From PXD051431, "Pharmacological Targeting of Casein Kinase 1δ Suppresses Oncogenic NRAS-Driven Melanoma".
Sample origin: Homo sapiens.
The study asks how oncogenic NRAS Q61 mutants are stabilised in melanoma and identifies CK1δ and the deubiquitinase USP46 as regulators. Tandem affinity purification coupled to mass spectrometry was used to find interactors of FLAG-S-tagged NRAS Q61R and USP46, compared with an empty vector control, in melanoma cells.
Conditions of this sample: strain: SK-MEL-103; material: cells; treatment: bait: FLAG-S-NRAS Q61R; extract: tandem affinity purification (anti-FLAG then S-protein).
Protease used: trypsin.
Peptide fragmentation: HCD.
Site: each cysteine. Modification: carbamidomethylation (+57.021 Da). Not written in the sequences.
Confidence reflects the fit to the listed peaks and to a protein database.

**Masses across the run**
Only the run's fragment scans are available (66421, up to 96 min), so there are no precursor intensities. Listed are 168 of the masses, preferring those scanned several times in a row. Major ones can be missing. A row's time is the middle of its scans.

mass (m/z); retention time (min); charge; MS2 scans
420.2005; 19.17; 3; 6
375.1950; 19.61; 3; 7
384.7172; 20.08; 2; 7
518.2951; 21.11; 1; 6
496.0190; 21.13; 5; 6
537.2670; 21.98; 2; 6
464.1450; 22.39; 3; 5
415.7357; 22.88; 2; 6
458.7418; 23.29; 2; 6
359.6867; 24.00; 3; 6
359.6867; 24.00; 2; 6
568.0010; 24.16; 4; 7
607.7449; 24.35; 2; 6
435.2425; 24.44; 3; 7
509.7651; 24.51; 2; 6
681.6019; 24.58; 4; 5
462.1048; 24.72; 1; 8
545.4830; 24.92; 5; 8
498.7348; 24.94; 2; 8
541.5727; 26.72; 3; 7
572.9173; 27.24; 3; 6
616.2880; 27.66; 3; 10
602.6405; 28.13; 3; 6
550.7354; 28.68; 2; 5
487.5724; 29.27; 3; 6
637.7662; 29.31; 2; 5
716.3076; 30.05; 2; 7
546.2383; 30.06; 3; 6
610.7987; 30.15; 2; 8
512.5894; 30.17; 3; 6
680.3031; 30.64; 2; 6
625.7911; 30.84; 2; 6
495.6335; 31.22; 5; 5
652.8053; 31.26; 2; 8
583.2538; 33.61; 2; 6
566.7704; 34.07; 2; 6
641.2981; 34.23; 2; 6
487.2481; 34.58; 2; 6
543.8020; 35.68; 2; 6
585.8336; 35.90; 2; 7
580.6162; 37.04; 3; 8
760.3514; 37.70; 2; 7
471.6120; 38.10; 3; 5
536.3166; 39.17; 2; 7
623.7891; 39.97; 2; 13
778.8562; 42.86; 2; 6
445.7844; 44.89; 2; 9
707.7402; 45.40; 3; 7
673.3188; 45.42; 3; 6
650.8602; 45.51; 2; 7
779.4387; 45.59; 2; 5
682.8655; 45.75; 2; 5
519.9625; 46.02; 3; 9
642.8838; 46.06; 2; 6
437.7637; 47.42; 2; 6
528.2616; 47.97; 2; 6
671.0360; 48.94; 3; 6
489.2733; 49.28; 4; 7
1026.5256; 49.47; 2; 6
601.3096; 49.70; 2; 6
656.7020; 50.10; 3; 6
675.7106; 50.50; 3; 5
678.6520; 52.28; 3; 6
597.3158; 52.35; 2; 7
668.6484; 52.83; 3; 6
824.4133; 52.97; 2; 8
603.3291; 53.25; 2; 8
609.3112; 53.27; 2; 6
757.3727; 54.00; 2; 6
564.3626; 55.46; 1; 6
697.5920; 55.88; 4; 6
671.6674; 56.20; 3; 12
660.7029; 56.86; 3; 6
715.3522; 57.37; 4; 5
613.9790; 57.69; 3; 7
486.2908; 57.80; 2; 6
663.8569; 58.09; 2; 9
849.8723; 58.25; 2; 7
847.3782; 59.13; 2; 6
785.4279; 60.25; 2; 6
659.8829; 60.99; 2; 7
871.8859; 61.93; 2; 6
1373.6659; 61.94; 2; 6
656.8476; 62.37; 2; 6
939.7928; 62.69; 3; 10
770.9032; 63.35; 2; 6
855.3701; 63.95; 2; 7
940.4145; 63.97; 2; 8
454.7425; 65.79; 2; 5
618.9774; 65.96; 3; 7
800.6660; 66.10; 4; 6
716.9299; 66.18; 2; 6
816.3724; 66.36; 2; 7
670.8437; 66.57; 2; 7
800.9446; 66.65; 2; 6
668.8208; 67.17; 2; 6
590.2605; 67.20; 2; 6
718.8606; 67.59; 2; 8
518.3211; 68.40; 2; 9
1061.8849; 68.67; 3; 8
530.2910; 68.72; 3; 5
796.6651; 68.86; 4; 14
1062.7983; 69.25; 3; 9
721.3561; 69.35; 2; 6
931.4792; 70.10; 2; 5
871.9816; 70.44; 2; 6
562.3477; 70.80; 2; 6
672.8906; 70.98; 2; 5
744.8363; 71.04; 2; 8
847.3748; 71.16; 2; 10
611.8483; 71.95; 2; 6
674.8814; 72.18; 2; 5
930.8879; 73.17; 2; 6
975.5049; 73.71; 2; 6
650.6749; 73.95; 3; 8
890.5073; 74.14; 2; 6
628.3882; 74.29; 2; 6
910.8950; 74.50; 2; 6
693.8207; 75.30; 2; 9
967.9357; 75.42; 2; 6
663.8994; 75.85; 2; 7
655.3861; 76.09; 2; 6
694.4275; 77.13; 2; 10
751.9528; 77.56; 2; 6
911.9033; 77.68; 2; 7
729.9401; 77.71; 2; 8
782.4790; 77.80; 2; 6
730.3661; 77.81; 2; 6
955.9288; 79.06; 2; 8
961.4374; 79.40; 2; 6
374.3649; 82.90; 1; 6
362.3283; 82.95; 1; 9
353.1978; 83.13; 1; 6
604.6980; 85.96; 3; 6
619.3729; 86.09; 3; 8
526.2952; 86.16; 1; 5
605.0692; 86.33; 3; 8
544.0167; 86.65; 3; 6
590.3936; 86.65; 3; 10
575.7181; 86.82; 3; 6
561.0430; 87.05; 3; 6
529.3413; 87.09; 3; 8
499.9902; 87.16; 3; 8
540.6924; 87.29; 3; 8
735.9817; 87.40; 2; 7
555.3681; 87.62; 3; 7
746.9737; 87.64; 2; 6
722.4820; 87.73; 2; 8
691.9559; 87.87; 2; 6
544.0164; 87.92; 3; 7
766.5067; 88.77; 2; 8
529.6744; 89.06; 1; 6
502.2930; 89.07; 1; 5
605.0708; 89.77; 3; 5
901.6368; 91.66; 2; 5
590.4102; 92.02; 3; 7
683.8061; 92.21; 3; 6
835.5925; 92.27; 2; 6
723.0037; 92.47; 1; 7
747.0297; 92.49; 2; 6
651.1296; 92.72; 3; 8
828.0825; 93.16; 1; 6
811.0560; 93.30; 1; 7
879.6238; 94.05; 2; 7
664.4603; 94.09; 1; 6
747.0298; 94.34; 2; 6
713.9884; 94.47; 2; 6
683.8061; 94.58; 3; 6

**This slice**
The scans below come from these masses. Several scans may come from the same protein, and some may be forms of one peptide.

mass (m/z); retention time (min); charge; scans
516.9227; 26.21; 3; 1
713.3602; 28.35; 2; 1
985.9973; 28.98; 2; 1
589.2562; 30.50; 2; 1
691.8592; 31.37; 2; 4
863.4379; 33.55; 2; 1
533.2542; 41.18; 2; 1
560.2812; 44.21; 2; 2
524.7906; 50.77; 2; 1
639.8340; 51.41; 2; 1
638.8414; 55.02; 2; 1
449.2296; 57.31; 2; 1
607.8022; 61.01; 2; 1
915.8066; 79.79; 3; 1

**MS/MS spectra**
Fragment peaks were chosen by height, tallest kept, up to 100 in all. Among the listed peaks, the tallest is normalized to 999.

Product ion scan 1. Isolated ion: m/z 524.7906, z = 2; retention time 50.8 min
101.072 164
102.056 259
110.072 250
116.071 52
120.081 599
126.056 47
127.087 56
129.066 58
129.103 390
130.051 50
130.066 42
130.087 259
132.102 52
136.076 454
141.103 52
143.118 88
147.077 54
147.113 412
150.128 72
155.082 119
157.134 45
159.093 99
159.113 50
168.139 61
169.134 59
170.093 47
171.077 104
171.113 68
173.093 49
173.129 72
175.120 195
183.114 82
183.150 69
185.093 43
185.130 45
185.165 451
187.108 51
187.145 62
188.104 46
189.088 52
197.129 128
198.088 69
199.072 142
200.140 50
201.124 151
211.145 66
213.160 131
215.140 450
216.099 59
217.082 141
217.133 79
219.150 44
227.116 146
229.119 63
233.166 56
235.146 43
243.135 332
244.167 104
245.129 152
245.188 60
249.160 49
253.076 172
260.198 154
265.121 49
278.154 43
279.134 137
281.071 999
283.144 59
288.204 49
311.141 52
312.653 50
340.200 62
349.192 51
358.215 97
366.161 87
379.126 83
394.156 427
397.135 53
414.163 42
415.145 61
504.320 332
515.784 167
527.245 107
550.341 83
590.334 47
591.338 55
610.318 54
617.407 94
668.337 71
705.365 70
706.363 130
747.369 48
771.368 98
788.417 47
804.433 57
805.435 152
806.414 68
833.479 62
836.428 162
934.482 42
Proposed peptides:
1. QSSELPFIK (99%)
Protein: Unconventional myosin-Ie (MYO1E, Q12965)
Matched peaks:
- 147.11: y1
- 260.20: y2
- 504.32: y4
- 617.41: y5
- 833.48: y7
- 216.10: b2
- 129.10: y1-H2O
- 130.09: y1-NH3
- 198.09: b2-H2O
- 199.07: b2-NH3
- 414.16: b4-H2O
- 415.15: b4-NH3
- 527.25: b5-H2O
- 771.37: b7-H2O
- 101.07: a1
- 188.10: a2
- 515.78: precursor-H2O 2+
- 358.22: int. LPF
- 102.06: immonium E
- 120.08: immonium F

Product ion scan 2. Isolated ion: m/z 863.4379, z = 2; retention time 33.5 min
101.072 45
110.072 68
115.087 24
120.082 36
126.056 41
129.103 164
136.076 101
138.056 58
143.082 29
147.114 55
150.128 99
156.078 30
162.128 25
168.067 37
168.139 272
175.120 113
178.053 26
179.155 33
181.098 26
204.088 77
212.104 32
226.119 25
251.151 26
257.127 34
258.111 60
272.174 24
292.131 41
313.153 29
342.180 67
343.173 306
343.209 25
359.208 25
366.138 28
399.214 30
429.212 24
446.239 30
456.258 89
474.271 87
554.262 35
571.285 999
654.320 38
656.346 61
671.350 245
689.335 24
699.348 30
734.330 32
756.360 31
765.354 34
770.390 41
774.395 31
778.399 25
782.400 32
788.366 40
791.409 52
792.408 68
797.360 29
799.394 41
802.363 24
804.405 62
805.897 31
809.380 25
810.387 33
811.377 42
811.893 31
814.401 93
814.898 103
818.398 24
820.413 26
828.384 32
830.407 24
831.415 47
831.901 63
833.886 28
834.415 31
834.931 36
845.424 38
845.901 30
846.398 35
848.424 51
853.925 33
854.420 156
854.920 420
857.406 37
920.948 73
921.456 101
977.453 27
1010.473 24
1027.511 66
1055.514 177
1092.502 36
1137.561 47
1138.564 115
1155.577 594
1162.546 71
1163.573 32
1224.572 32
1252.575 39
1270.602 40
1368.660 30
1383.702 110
Proposed peptides:
1. RADLN[Deamidated]QGIGEPQSPSR (99%)
Protein: EF-hand domain-containing protein D2 (EFHD2, Q96C19)
Matched peaks:
- 175.12: y1
- 359.21: y3
- 446.24: y4
- 671.35: y6
- 857.41: y8
- 429.21: y8 2+
- 1027.51: y10
- 1155.58: y11
- 1270.60: y12
- 1383.70: y13
- 343.17: b3
- 456.26: b4
- 571.29: b5
- 699.35: b6
- 756.36: b7
- 1055.51: b10
- 342.18: y3-NH3
- 654.32: y6-NH3
- 1010.47: y10-NH3
- 1137.56: y11-H2O
- 1138.56: y11-NH3
- 1252.58: y12-H2O
- 554.26: b5-NH3
- 854.42: precursor-H2O 2+
- 854.92: precursor-NH3 2+
- 226.12: int. PQ
- 313.15: int. PQS
- 101.07: immonium Q

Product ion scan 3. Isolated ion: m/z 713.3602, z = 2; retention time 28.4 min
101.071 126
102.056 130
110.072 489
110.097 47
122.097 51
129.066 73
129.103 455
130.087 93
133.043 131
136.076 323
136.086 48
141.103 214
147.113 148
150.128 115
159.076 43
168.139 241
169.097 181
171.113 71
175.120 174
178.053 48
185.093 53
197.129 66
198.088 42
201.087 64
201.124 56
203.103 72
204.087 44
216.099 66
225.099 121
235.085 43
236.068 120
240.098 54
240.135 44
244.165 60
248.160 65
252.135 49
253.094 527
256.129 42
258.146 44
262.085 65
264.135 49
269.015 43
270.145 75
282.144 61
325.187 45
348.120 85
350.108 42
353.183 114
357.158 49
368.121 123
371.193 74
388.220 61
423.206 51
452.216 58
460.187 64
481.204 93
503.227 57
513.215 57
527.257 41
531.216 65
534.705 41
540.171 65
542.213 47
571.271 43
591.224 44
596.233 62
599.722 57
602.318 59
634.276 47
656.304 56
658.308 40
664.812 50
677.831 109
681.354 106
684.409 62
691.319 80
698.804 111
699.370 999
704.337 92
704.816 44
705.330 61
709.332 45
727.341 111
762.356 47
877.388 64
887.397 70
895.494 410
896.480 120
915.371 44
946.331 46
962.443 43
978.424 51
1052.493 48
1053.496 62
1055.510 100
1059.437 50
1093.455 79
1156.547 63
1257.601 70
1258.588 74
Proposed peptides:
1. APTTCPVPPEQTK (99%)
Protein: Serine/threonine-protein kinase MRCK alpha (CDC42BPA, Q5VT25)
Matched peaks:
- 147.11: y1
- 248.16: y2
- 602.32: y5
- 699.37: y6
- 895.49: y8
- 1055.51: y9
- 1156.55: y10
- 1257.60: y11
- 677.83: y12 2+
- 169.10: b2
- 270.15: b3
- 371.19: b4
- 531.22: b5
- 727.34: b7
- 129.10: y1-H2O
- 130.09: y1-NH3
- 681.35: y6-H2O
- 252.14: b3-H2O
- 353.18: b4-H2O
- 513.22: b5-H2O
- 709.33: b7-H2O
- 141.10: a2
- 503.23: a5
- 704.34: precursor-H2O 2+
- 357.16: int. CPV
- 452.22: int. PPEQ
- 460.19: int. PTTC
- 656.30: int. PTTCPV
- 101.07: immonium Q
- 102.06: immonium E
- 133.04: immonium C(cam)

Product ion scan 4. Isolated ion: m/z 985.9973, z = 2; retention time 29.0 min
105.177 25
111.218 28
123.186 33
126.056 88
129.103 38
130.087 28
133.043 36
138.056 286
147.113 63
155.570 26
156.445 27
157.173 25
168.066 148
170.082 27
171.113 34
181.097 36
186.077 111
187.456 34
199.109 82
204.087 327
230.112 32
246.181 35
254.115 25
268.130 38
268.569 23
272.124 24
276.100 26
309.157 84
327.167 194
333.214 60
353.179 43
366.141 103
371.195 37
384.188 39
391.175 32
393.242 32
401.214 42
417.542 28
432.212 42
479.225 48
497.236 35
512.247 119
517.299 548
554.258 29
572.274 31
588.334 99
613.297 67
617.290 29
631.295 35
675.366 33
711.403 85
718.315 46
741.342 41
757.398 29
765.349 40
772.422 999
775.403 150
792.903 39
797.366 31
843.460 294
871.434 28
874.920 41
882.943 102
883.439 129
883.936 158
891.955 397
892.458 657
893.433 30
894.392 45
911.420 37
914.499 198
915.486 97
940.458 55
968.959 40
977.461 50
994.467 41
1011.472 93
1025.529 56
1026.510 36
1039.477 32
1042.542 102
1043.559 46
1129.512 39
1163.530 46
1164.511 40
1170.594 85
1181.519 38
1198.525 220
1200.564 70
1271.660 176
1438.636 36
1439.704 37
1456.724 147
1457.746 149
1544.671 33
Proposed peptides:
1. STPTQGQTQQAAPSAPSSVK (99%)
Protein: Protein sidekick-2 (SDK2, Q58EX2)
Matched peaks:
- 147.11: y1
- 246.18: y2
- 333.21: y3
- 517.30: y5
- 588.33: y6
- 675.37: y7
- 772.42: y8
- 843.46: y9
- 914.50: y10
- 1042.54: y11
- 1271.66: y13
- 1456.72: y15
- 792.90: y16 2+
- 891.96: y18 2+
- 572.27: b6
- 129.10: y1-H2O
- 130.09: y1-NH3
- 1025.53: y11-NH3
- 1439.70: y15-NH3
- 882.94: y18-H2O 2+
- 883.44: y18-NH3 2+
- 268.13: b3-H2O
- 497.24: b5-H2O
- 554.26: b6-H2O
- 911.42: b9-H2O
- 1039.48: b10-H2O
- 171.11: int. TP-CO
- 181.10: int. TP-H2O
- 199.11: int. TP
- 230.11: int. TQ
- 254.12: int. PSS-H2O
- 272.12: int. PSS
- 309.16: int. PTQ-H2O
- 327.17: int. PTQ
- 353.18: int. PSAP
- 371.20: int. PSSV
- 384.19: int. PTQG
- 512.25: int. PTQGQ
- 613.30: int. PTQGQT
- 883.94: y18-NH3 2+ 13C
- 892.46: y18 2+ 13C

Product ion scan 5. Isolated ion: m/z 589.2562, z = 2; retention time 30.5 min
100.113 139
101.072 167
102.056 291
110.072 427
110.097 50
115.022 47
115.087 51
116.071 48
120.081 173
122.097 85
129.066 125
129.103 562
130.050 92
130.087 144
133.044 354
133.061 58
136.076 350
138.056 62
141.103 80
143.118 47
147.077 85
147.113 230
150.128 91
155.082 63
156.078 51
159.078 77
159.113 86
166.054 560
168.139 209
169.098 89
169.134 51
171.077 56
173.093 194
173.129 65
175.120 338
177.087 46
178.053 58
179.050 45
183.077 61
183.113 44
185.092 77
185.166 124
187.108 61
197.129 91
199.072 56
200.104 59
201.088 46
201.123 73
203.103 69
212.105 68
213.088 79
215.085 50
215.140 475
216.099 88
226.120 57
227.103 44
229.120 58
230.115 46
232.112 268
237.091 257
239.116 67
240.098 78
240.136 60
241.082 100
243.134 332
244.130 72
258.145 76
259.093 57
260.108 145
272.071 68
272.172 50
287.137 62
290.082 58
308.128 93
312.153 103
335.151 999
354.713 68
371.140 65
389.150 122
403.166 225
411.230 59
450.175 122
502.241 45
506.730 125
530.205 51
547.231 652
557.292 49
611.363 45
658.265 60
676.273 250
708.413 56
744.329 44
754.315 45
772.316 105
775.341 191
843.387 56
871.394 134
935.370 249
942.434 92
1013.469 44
Proposed peptides:
1. LECVEPN[Deamidated]CR (99%)
Protein: Large ribosomal subunit protein eL42 (RPL36A, P83881) (or a close relative)
Matched peaks:
- 175.12: y1
- 335.15: y2
- 450.18: y3
- 547.23: y4
- 676.27: y5
- 775.34: y6
- 935.37: y7
- 243.13: b2
- 403.17: b3
- 530.21: y4-NH3
- 658.27: y5-H2O
- 215.14: a2
- 371.14: int. ECV-H2O
- 389.15: int. ECV
- 102.06: immonium E
- 133.04: immonium C(cam)

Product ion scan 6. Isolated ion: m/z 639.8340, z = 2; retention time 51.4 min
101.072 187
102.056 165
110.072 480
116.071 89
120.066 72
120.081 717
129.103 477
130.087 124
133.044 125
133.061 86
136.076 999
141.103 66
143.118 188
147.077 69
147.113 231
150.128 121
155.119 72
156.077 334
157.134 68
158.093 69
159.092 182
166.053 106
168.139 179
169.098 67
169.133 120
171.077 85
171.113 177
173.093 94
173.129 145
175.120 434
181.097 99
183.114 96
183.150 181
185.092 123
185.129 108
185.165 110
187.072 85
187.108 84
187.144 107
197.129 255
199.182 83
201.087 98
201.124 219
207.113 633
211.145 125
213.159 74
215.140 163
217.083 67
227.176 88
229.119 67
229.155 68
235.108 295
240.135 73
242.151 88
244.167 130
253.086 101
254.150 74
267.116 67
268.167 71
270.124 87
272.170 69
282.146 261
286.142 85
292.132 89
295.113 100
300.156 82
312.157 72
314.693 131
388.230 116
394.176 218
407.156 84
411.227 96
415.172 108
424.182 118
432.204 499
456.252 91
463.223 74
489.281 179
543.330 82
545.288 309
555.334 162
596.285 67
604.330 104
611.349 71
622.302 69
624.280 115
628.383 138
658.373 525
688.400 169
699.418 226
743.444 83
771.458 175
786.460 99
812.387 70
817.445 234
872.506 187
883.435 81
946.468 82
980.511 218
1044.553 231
Proposed peptides:
1. AYGDTIIIPCR (99%)
Protein: CD166 antigen (ALCAM, Q13740)
Matched peaks:
- 175.12: y1
- 432.20: y3
- 545.29: y4
- 658.37: y5
- 771.46: y6
- 872.51: y7
- 1044.55: y9
- 235.11: b2
- 292.13: b3
- 407.16: b4
- 158.09: y1-NH3
- 207.11: a2
- 133.04: immonium C(cam)
- 136.08: immonium Y

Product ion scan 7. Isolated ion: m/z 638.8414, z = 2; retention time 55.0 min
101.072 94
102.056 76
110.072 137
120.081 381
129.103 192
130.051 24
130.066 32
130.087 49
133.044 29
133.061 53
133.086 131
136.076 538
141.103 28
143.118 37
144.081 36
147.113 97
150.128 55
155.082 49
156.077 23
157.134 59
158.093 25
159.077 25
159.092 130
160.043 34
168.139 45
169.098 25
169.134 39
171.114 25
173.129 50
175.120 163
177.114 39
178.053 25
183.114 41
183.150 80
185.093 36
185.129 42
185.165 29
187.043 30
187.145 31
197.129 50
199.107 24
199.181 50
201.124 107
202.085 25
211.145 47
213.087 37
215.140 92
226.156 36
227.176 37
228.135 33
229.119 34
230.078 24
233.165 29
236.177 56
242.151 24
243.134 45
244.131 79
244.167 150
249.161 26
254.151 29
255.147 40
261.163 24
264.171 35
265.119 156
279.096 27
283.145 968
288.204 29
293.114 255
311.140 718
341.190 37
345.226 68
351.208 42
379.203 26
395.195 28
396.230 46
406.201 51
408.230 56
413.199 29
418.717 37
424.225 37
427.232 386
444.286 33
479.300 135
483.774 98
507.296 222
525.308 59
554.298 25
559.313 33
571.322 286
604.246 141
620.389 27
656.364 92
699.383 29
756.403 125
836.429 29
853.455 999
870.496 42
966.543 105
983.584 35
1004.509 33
Proposed peptides:
1. FYLPGQPEGIR (99%)
Protein: CD166 antigen (ALCAM, Q13740)
Matched peaks:
- 175.12: y1
- 288.20: y2
- 345.23: y3
- 571.32: y5
- 699.38: y6
- 756.40: y7
- 853.46: y8
- 427.23: y8 2+
- 966.54: y9
- 483.77: y9 2+
- 311.14: b2
- 424.23: b3
- 158.09: y1-NH3
- 554.30: y5-NH3
- 341.19: y6-H2O 2+
- 836.43: y8-NH3
- 418.72: y8-NH3 2+
- 283.15: a2
- 396.23: a3
- 143.12: int. GI-CO
- 155.08: int. PG
- 171.11: int. GI
- 183.15: int. LP-CO
- 211.15: int. LP
- 101.07: immonium Q
- 102.06: immonium E
- 120.08: immonium F
- 136.08: immonium Y

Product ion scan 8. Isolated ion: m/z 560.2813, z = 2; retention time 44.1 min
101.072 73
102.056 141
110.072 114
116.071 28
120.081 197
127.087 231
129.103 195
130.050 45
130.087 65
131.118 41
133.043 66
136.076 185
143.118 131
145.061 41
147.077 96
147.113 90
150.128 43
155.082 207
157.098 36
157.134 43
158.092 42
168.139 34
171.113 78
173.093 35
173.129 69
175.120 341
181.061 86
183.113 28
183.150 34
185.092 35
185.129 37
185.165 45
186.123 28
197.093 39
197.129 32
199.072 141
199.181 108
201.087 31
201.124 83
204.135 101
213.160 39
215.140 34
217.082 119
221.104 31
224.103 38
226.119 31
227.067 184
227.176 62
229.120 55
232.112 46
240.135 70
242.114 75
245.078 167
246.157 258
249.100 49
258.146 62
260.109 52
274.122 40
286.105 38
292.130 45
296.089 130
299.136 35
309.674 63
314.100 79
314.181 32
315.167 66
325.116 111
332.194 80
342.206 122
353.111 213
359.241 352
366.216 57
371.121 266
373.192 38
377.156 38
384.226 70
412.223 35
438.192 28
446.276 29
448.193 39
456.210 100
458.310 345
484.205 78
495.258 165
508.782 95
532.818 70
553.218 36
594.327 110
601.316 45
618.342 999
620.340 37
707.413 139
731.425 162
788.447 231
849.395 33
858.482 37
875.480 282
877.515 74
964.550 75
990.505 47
Proposed peptides:
1. EDSGLCVLAR (99%)
Protein: EF-hand domain-containing protein D2 (EFHD2, Q96C19)
Matched peaks:
- 175.12: y1
- 246.16: y2
- 359.24: y3
- 458.31: y4
- 618.34: y5
- 309.67: y5 2+
- 731.43: y6
- 366.22: y6 2+
- 788.45: y7
- 875.48: y8
- 990.51: y9
- 245.08: b2
- 158.09: y1-NH3
- 601.32: y5-NH3
- 227.07: b2-H2O
- 314.10: b3-H2O
- 371.12: b4-H2O
- 484.21: b5-H2O
- 102.06: a1
- 217.08: a2
- 143.12: int. GL-CO
- 145.06: int. SG
- 157.13: int. LA-CO
- 171.11: int. GL
- 185.13: int. LA
- 185.17: int. VL-CO
- 213.16: int. VL
- 232.11: int. CV-CO
- 240.14: int. SGL-H2O
- 258.15: int. SGL
- 260.11: int. CV
- 274.12: int. LC
- 373.19: int. LCV
- 133.04: immonium C(cam)

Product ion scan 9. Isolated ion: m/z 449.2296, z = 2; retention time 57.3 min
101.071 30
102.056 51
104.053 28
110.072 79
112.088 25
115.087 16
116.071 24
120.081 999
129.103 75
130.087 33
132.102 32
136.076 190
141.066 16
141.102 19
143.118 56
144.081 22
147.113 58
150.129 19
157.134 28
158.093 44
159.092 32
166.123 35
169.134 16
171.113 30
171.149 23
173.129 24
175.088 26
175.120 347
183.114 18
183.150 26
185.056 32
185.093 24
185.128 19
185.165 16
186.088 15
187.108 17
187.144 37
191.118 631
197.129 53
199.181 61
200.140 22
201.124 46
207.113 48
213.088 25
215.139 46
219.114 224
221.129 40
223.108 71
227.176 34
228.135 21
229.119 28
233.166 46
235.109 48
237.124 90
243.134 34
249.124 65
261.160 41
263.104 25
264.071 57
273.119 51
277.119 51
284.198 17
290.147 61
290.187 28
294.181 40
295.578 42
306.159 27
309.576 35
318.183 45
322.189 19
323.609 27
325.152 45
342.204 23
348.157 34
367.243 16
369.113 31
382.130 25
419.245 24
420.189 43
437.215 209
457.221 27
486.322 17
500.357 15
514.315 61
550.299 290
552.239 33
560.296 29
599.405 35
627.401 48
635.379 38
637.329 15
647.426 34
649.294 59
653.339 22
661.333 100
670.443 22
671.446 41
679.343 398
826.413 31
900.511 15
Proposed peptides:
1. AFELFDR (99%)
Protein: Myosin light chain 6B (MYL6B, P14649)
Matched peaks:
- 175.12: y1
- 290.15: y2
- 437.22: y3
- 550.30: y4
- 679.34: y5
- 826.41: y6
- 219.11: b2
- 348.16: b3
- 158.09: y1-NH3
- 273.12: y2-NH3
- 420.19: y3-NH3
- 661.33: y5-H2O
- 191.12: a2
- 215.14: int. EL-CO
- 233.17: int. LF-CO
- 235.11: int. FD-CO
- 243.13: int. EL
- 249.12: int. FE-CO
- 261.16: int. LF
- 263.10: int. FD
- 277.12: int. FE
- 102.06: immonium E
- 112.09: immonium R-NH3
- 120.08: immonium F

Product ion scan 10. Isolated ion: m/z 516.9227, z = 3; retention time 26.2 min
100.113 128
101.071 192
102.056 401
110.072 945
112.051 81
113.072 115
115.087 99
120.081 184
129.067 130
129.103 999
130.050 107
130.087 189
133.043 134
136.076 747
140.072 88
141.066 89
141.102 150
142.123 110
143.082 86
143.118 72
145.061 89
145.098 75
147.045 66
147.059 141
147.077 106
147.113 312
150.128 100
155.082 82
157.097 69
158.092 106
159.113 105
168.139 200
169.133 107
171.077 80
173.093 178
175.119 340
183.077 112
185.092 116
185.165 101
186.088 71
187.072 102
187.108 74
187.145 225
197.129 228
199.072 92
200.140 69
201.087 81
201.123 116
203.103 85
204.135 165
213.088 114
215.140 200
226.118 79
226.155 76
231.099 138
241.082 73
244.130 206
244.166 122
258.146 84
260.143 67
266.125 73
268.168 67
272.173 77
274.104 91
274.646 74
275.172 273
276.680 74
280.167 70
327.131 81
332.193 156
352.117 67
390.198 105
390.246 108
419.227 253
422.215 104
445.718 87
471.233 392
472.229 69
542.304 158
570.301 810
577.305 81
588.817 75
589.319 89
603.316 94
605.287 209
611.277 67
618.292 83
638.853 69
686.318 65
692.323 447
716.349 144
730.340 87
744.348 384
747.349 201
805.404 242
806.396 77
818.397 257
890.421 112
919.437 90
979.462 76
Proposed peptides:
1. ENQCVIISGESGAGK (90%)
Protein: Unconventional myosin-Ie (MYO1E, Q12965) (or a close relative)
Matched peaks:
- 147.11: y1
- 204.14: y2
- 275.17: y3
- 332.19: y4
- 419.23: y5
- 605.29: y7
- 692.32: y8
- 805.40: y9
- 129.10: y1-H2O
- 130.09: y1-NH3
- 187.11: y2-NH3
- 258.15: y3-NH3
- 266.13: y6-NH3 2+
- 102.06: a1
- 186.09: int. GAG
- 274.10: int. SGE
- 101.07: immonium Q
- 133.04: immonium C(cam)

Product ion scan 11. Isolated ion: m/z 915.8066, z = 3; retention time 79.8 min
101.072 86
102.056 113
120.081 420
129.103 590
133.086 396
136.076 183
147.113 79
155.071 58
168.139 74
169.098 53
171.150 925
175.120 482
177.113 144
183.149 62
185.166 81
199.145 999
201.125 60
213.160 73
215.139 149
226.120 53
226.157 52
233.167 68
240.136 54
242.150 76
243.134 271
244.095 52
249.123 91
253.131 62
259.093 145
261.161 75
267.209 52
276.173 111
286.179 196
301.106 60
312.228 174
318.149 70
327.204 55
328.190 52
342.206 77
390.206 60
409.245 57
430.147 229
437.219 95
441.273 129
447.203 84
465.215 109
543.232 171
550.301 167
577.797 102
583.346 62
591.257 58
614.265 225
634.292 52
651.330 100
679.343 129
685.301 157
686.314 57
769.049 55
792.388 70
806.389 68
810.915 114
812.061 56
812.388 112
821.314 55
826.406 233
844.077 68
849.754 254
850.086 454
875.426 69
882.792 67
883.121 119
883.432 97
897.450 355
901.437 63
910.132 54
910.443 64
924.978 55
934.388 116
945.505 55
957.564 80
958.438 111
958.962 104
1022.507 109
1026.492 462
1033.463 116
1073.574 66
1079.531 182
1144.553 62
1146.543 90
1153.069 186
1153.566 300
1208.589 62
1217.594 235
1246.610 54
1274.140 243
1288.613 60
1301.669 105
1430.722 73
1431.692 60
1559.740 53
Against scan 9, this peptide measures about 1847.95 Da heavier. The peaks in common include that scan's y1, y3, y4, y5 and y6.
Proposed peptides:
1. VVIEFNKDQLEEFKEAFELFDR (99%)
Protein: Myosin light chain 6B (MYL6B, P14649)
Matched peaks:
- 175.12: y1
- 437.22: y3
- 550.30: y4
- 679.34: y5
- 826.41: y6
- 897.45: y7
- 1026.49: y8
- 577.80: y9 2+
- 1301.67: y10
- 651.33: y10 2+
- 1430.72: y11
- 1559.74: y12
- 1022.51: y16 2+
- 1079.53: y17 2+
- 1153.07: y18 2+
- 1217.59: y19 2+
- 812.06: y19 3+
- 1274.14: y20 2+
- 849.75: y20 3+
- 199.15: b2
- 312.23: b3
- 441.27: b4
- 945.51: b8
- 1073.57: b9
- 924.98: b15 2+
- 1144.55: y18-NH3 2+
- 1208.59: y19-H2O 2+
- 171.15: a2
- 910.13: precursor-NH3 3+
- 185.17: int. VI-CO
- 213.16: int. VI
- 215.14: int. IE-CO
- 233.17: int. LF-CO
- 242.15: int. QL
- 243.13: int. IE
- 244.10: int. DQ
- 259.09: int. EE
- 261.16: int. LF
- 276.17: int. FK
- 342.21: int. VIE
- 390.21: int. IEF
- 101.07: immonium Q
- 102.06: immonium E
- 120.08: immonium F
- 850.09: y20 3+ 13C
- 1153.57: y18 2+ 13C

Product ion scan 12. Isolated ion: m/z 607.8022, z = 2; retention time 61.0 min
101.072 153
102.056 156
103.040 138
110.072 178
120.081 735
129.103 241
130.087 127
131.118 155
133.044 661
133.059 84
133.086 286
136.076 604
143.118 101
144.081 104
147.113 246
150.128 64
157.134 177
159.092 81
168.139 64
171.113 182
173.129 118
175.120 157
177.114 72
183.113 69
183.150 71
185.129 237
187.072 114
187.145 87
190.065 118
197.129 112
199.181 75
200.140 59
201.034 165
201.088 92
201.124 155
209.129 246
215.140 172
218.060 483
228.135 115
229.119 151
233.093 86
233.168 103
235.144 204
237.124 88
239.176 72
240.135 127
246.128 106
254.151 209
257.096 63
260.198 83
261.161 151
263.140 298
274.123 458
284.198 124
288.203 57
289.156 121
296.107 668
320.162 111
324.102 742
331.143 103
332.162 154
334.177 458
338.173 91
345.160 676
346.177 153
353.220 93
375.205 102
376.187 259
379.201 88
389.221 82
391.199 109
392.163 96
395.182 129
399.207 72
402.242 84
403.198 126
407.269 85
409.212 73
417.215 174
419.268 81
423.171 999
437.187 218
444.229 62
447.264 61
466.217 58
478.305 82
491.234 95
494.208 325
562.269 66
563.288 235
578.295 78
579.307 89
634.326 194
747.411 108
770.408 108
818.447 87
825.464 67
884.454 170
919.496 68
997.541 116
Proposed peptides:
1. GCINYEAFLK (95%)
Protein: Myosin light chain 6B (MYL6B, P14649)
Matched peaks:
- 147.11: y1
- 260.20: y2
- 407.27: y3
- 478.31: y4
- 770.41: y6
- 884.45: y7
- 997.54: y8
- 218.06: b2
- 331.14: b3
- 129.10: y1-H2O
- 130.09: y1-NH3
- 190.07: a2
- 102.06: immonium E
- 120.08: immonium F
- 133.04: immonium C(cam)
- 136.08: immonium Y

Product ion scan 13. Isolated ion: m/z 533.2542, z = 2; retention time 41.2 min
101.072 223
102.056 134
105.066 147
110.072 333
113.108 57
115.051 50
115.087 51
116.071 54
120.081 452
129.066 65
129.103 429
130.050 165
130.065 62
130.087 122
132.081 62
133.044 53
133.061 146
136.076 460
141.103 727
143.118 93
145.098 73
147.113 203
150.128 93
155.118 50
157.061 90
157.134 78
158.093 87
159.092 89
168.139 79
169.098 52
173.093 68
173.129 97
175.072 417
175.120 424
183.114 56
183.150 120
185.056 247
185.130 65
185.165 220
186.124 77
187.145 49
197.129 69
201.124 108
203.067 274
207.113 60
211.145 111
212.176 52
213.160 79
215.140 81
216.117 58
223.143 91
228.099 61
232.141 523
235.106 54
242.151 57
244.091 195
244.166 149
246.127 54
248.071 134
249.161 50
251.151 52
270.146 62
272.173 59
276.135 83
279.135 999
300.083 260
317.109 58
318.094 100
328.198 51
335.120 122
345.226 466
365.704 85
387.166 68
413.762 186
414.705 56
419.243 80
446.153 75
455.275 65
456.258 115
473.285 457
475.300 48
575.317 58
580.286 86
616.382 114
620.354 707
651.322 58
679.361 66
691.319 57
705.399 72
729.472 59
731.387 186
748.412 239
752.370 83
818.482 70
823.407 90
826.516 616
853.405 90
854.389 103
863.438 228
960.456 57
Proposed peptides:
1. DSDQFQLGR (99%)
Protein: Unconventional myosin-Ie (MYO1E, Q12965)
Matched peaks:
- 175.12: y1
- 232.14: y2
- 345.23: y3
- 473.29: y4
- 620.35: y5
- 748.41: y6
- 863.44: y7
- 203.07: b2
- 318.09: b3
- 446.15: b4
- 158.09: y1-NH3
- 328.20: y3-NH3
- 455.28: y4-H2O
- 456.26: y4-NH3
- 731.39: y6-NH3
- 185.06: b2-H2O
- 300.08: b3-H2O
- 175.07: a2
- 101.07: immonium Q
- 120.08: immonium F

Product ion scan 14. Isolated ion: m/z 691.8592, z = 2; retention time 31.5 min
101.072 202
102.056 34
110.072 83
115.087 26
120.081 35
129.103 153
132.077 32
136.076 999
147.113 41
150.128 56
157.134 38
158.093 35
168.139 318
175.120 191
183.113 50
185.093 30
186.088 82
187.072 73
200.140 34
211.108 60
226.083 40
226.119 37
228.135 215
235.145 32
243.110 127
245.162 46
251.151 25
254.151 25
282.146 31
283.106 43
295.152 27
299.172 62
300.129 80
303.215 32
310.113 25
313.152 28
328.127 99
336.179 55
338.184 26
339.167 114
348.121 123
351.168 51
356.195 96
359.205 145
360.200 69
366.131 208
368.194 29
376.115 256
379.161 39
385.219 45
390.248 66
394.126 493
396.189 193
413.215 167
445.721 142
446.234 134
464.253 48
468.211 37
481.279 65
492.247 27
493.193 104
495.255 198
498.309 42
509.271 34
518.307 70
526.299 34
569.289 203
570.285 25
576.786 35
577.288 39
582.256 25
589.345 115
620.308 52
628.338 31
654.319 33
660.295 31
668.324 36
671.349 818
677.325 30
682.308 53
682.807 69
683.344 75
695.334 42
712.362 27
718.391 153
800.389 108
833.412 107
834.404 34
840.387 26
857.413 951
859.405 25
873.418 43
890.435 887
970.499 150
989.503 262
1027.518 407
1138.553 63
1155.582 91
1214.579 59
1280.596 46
Compared with scan 2, the neutral mass is about 343.16 Da lighter. The peaks in common include scan 2's y1, y3, y4, y6, y8, y10 and y11. Moved by the same mass: that scan's b5 to 228.14 (b2 here), b6 to 356.20 (b3 here), b10 to 712.36 (b7 here).
Proposed peptides:
1. LNQGIGEPQSPSR (99%)
Protein: EF-hand domain-containing protein D2 (EFHD2, Q96C19)
Matched peaks:
- 175.12: y1
- 359.21: y3
- 446.23: y4
- 671.35: y6
- 336.18: y6 2+
- 800.39: y7
- 857.41: y8
- 970.50: y9
- 1027.52: y10
- 1155.58: y11
- 228.14: b2
- 356.20: b3
- 413.22: b4
- 526.30: b5
- 712.36: b7
- 158.09: y1-NH3
- 654.32: y6-NH3
- 840.39: y8-NH3
- 1138.55: y11-NH3
- 569.29: y11-H2O 2+
- 211.11: b2-NH3
- 338.18: b3-H2O
- 339.17: b3-NH3
- 396.19: b4-NH3
- 509.27: b5-NH3
- 695.33: b7-NH3
- 200.14: a2
- 385.22: a4
- 683.34: precursor-NH3 2+
- 299.17: int. QGI
- 300.13: int. NQG
- 313.15: int. PQS
- 101.07: immonium Q
- 102.06: immonium E

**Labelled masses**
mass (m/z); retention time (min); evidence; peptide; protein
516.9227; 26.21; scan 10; ENQCVIISGESGAGK; MYO1E (or a close relative)
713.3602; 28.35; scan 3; APTTCPVPPEQTK; CDC42BPA
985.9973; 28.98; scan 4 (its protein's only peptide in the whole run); STPTQGQTQQAAPSAPSSVK; SDK2 (rests on one peptide)
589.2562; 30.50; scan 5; LECVEPN[Deamidated]CR; RPL36A (or a close relative)
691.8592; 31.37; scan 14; LNQGIGEPQSPSR; EFHD2
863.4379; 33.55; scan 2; RADLN[Deamidated]QGIGEPQSPSR; EFHD2
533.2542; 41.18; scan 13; DSDQFQLGR; MYO1E
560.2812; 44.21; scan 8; EDSGLCVLAR; EFHD2
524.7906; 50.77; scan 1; QSSELPFIK; MYO1E
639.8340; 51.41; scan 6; AYGDTIIIPCR; ALCAM
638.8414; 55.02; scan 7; FYLPGQPEGIR; ALCAM
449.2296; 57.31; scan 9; AFELFDR; MYL6B
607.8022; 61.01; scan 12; GCINYEAFLK; MYL6B
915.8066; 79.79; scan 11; VVIEFNKDQLEEFKEAFELFDR; MYL6B

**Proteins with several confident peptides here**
- Scans 1, 10 and 13: 3 peptides of Unconventional myosin-Ie (MYO1E, Q12965). These scans cover residues 104-118, 535-543 and 665-673 of its 1108 residues. 1 of the peptides could also come from a close relative.
- Scans 2, 8 and 14: 3 peptides of EF-hand domain-containing protein D2 (EFHD2, Q96C19). These scans cover residues 62-77 and 167-176 of its 240 residues.
- Scans 6 and 7: 2 peptides of CD166 antigen (ALCAM, Q13740). These scans cover residues 34-44 and 283-293 of its 583 residues.
- Scans 9, 11 and 12: 3 peptides of Myosin light chain 6B (MYL6B, P14649). These scans cover residues 57-78 and 194-203 of its 208 residues.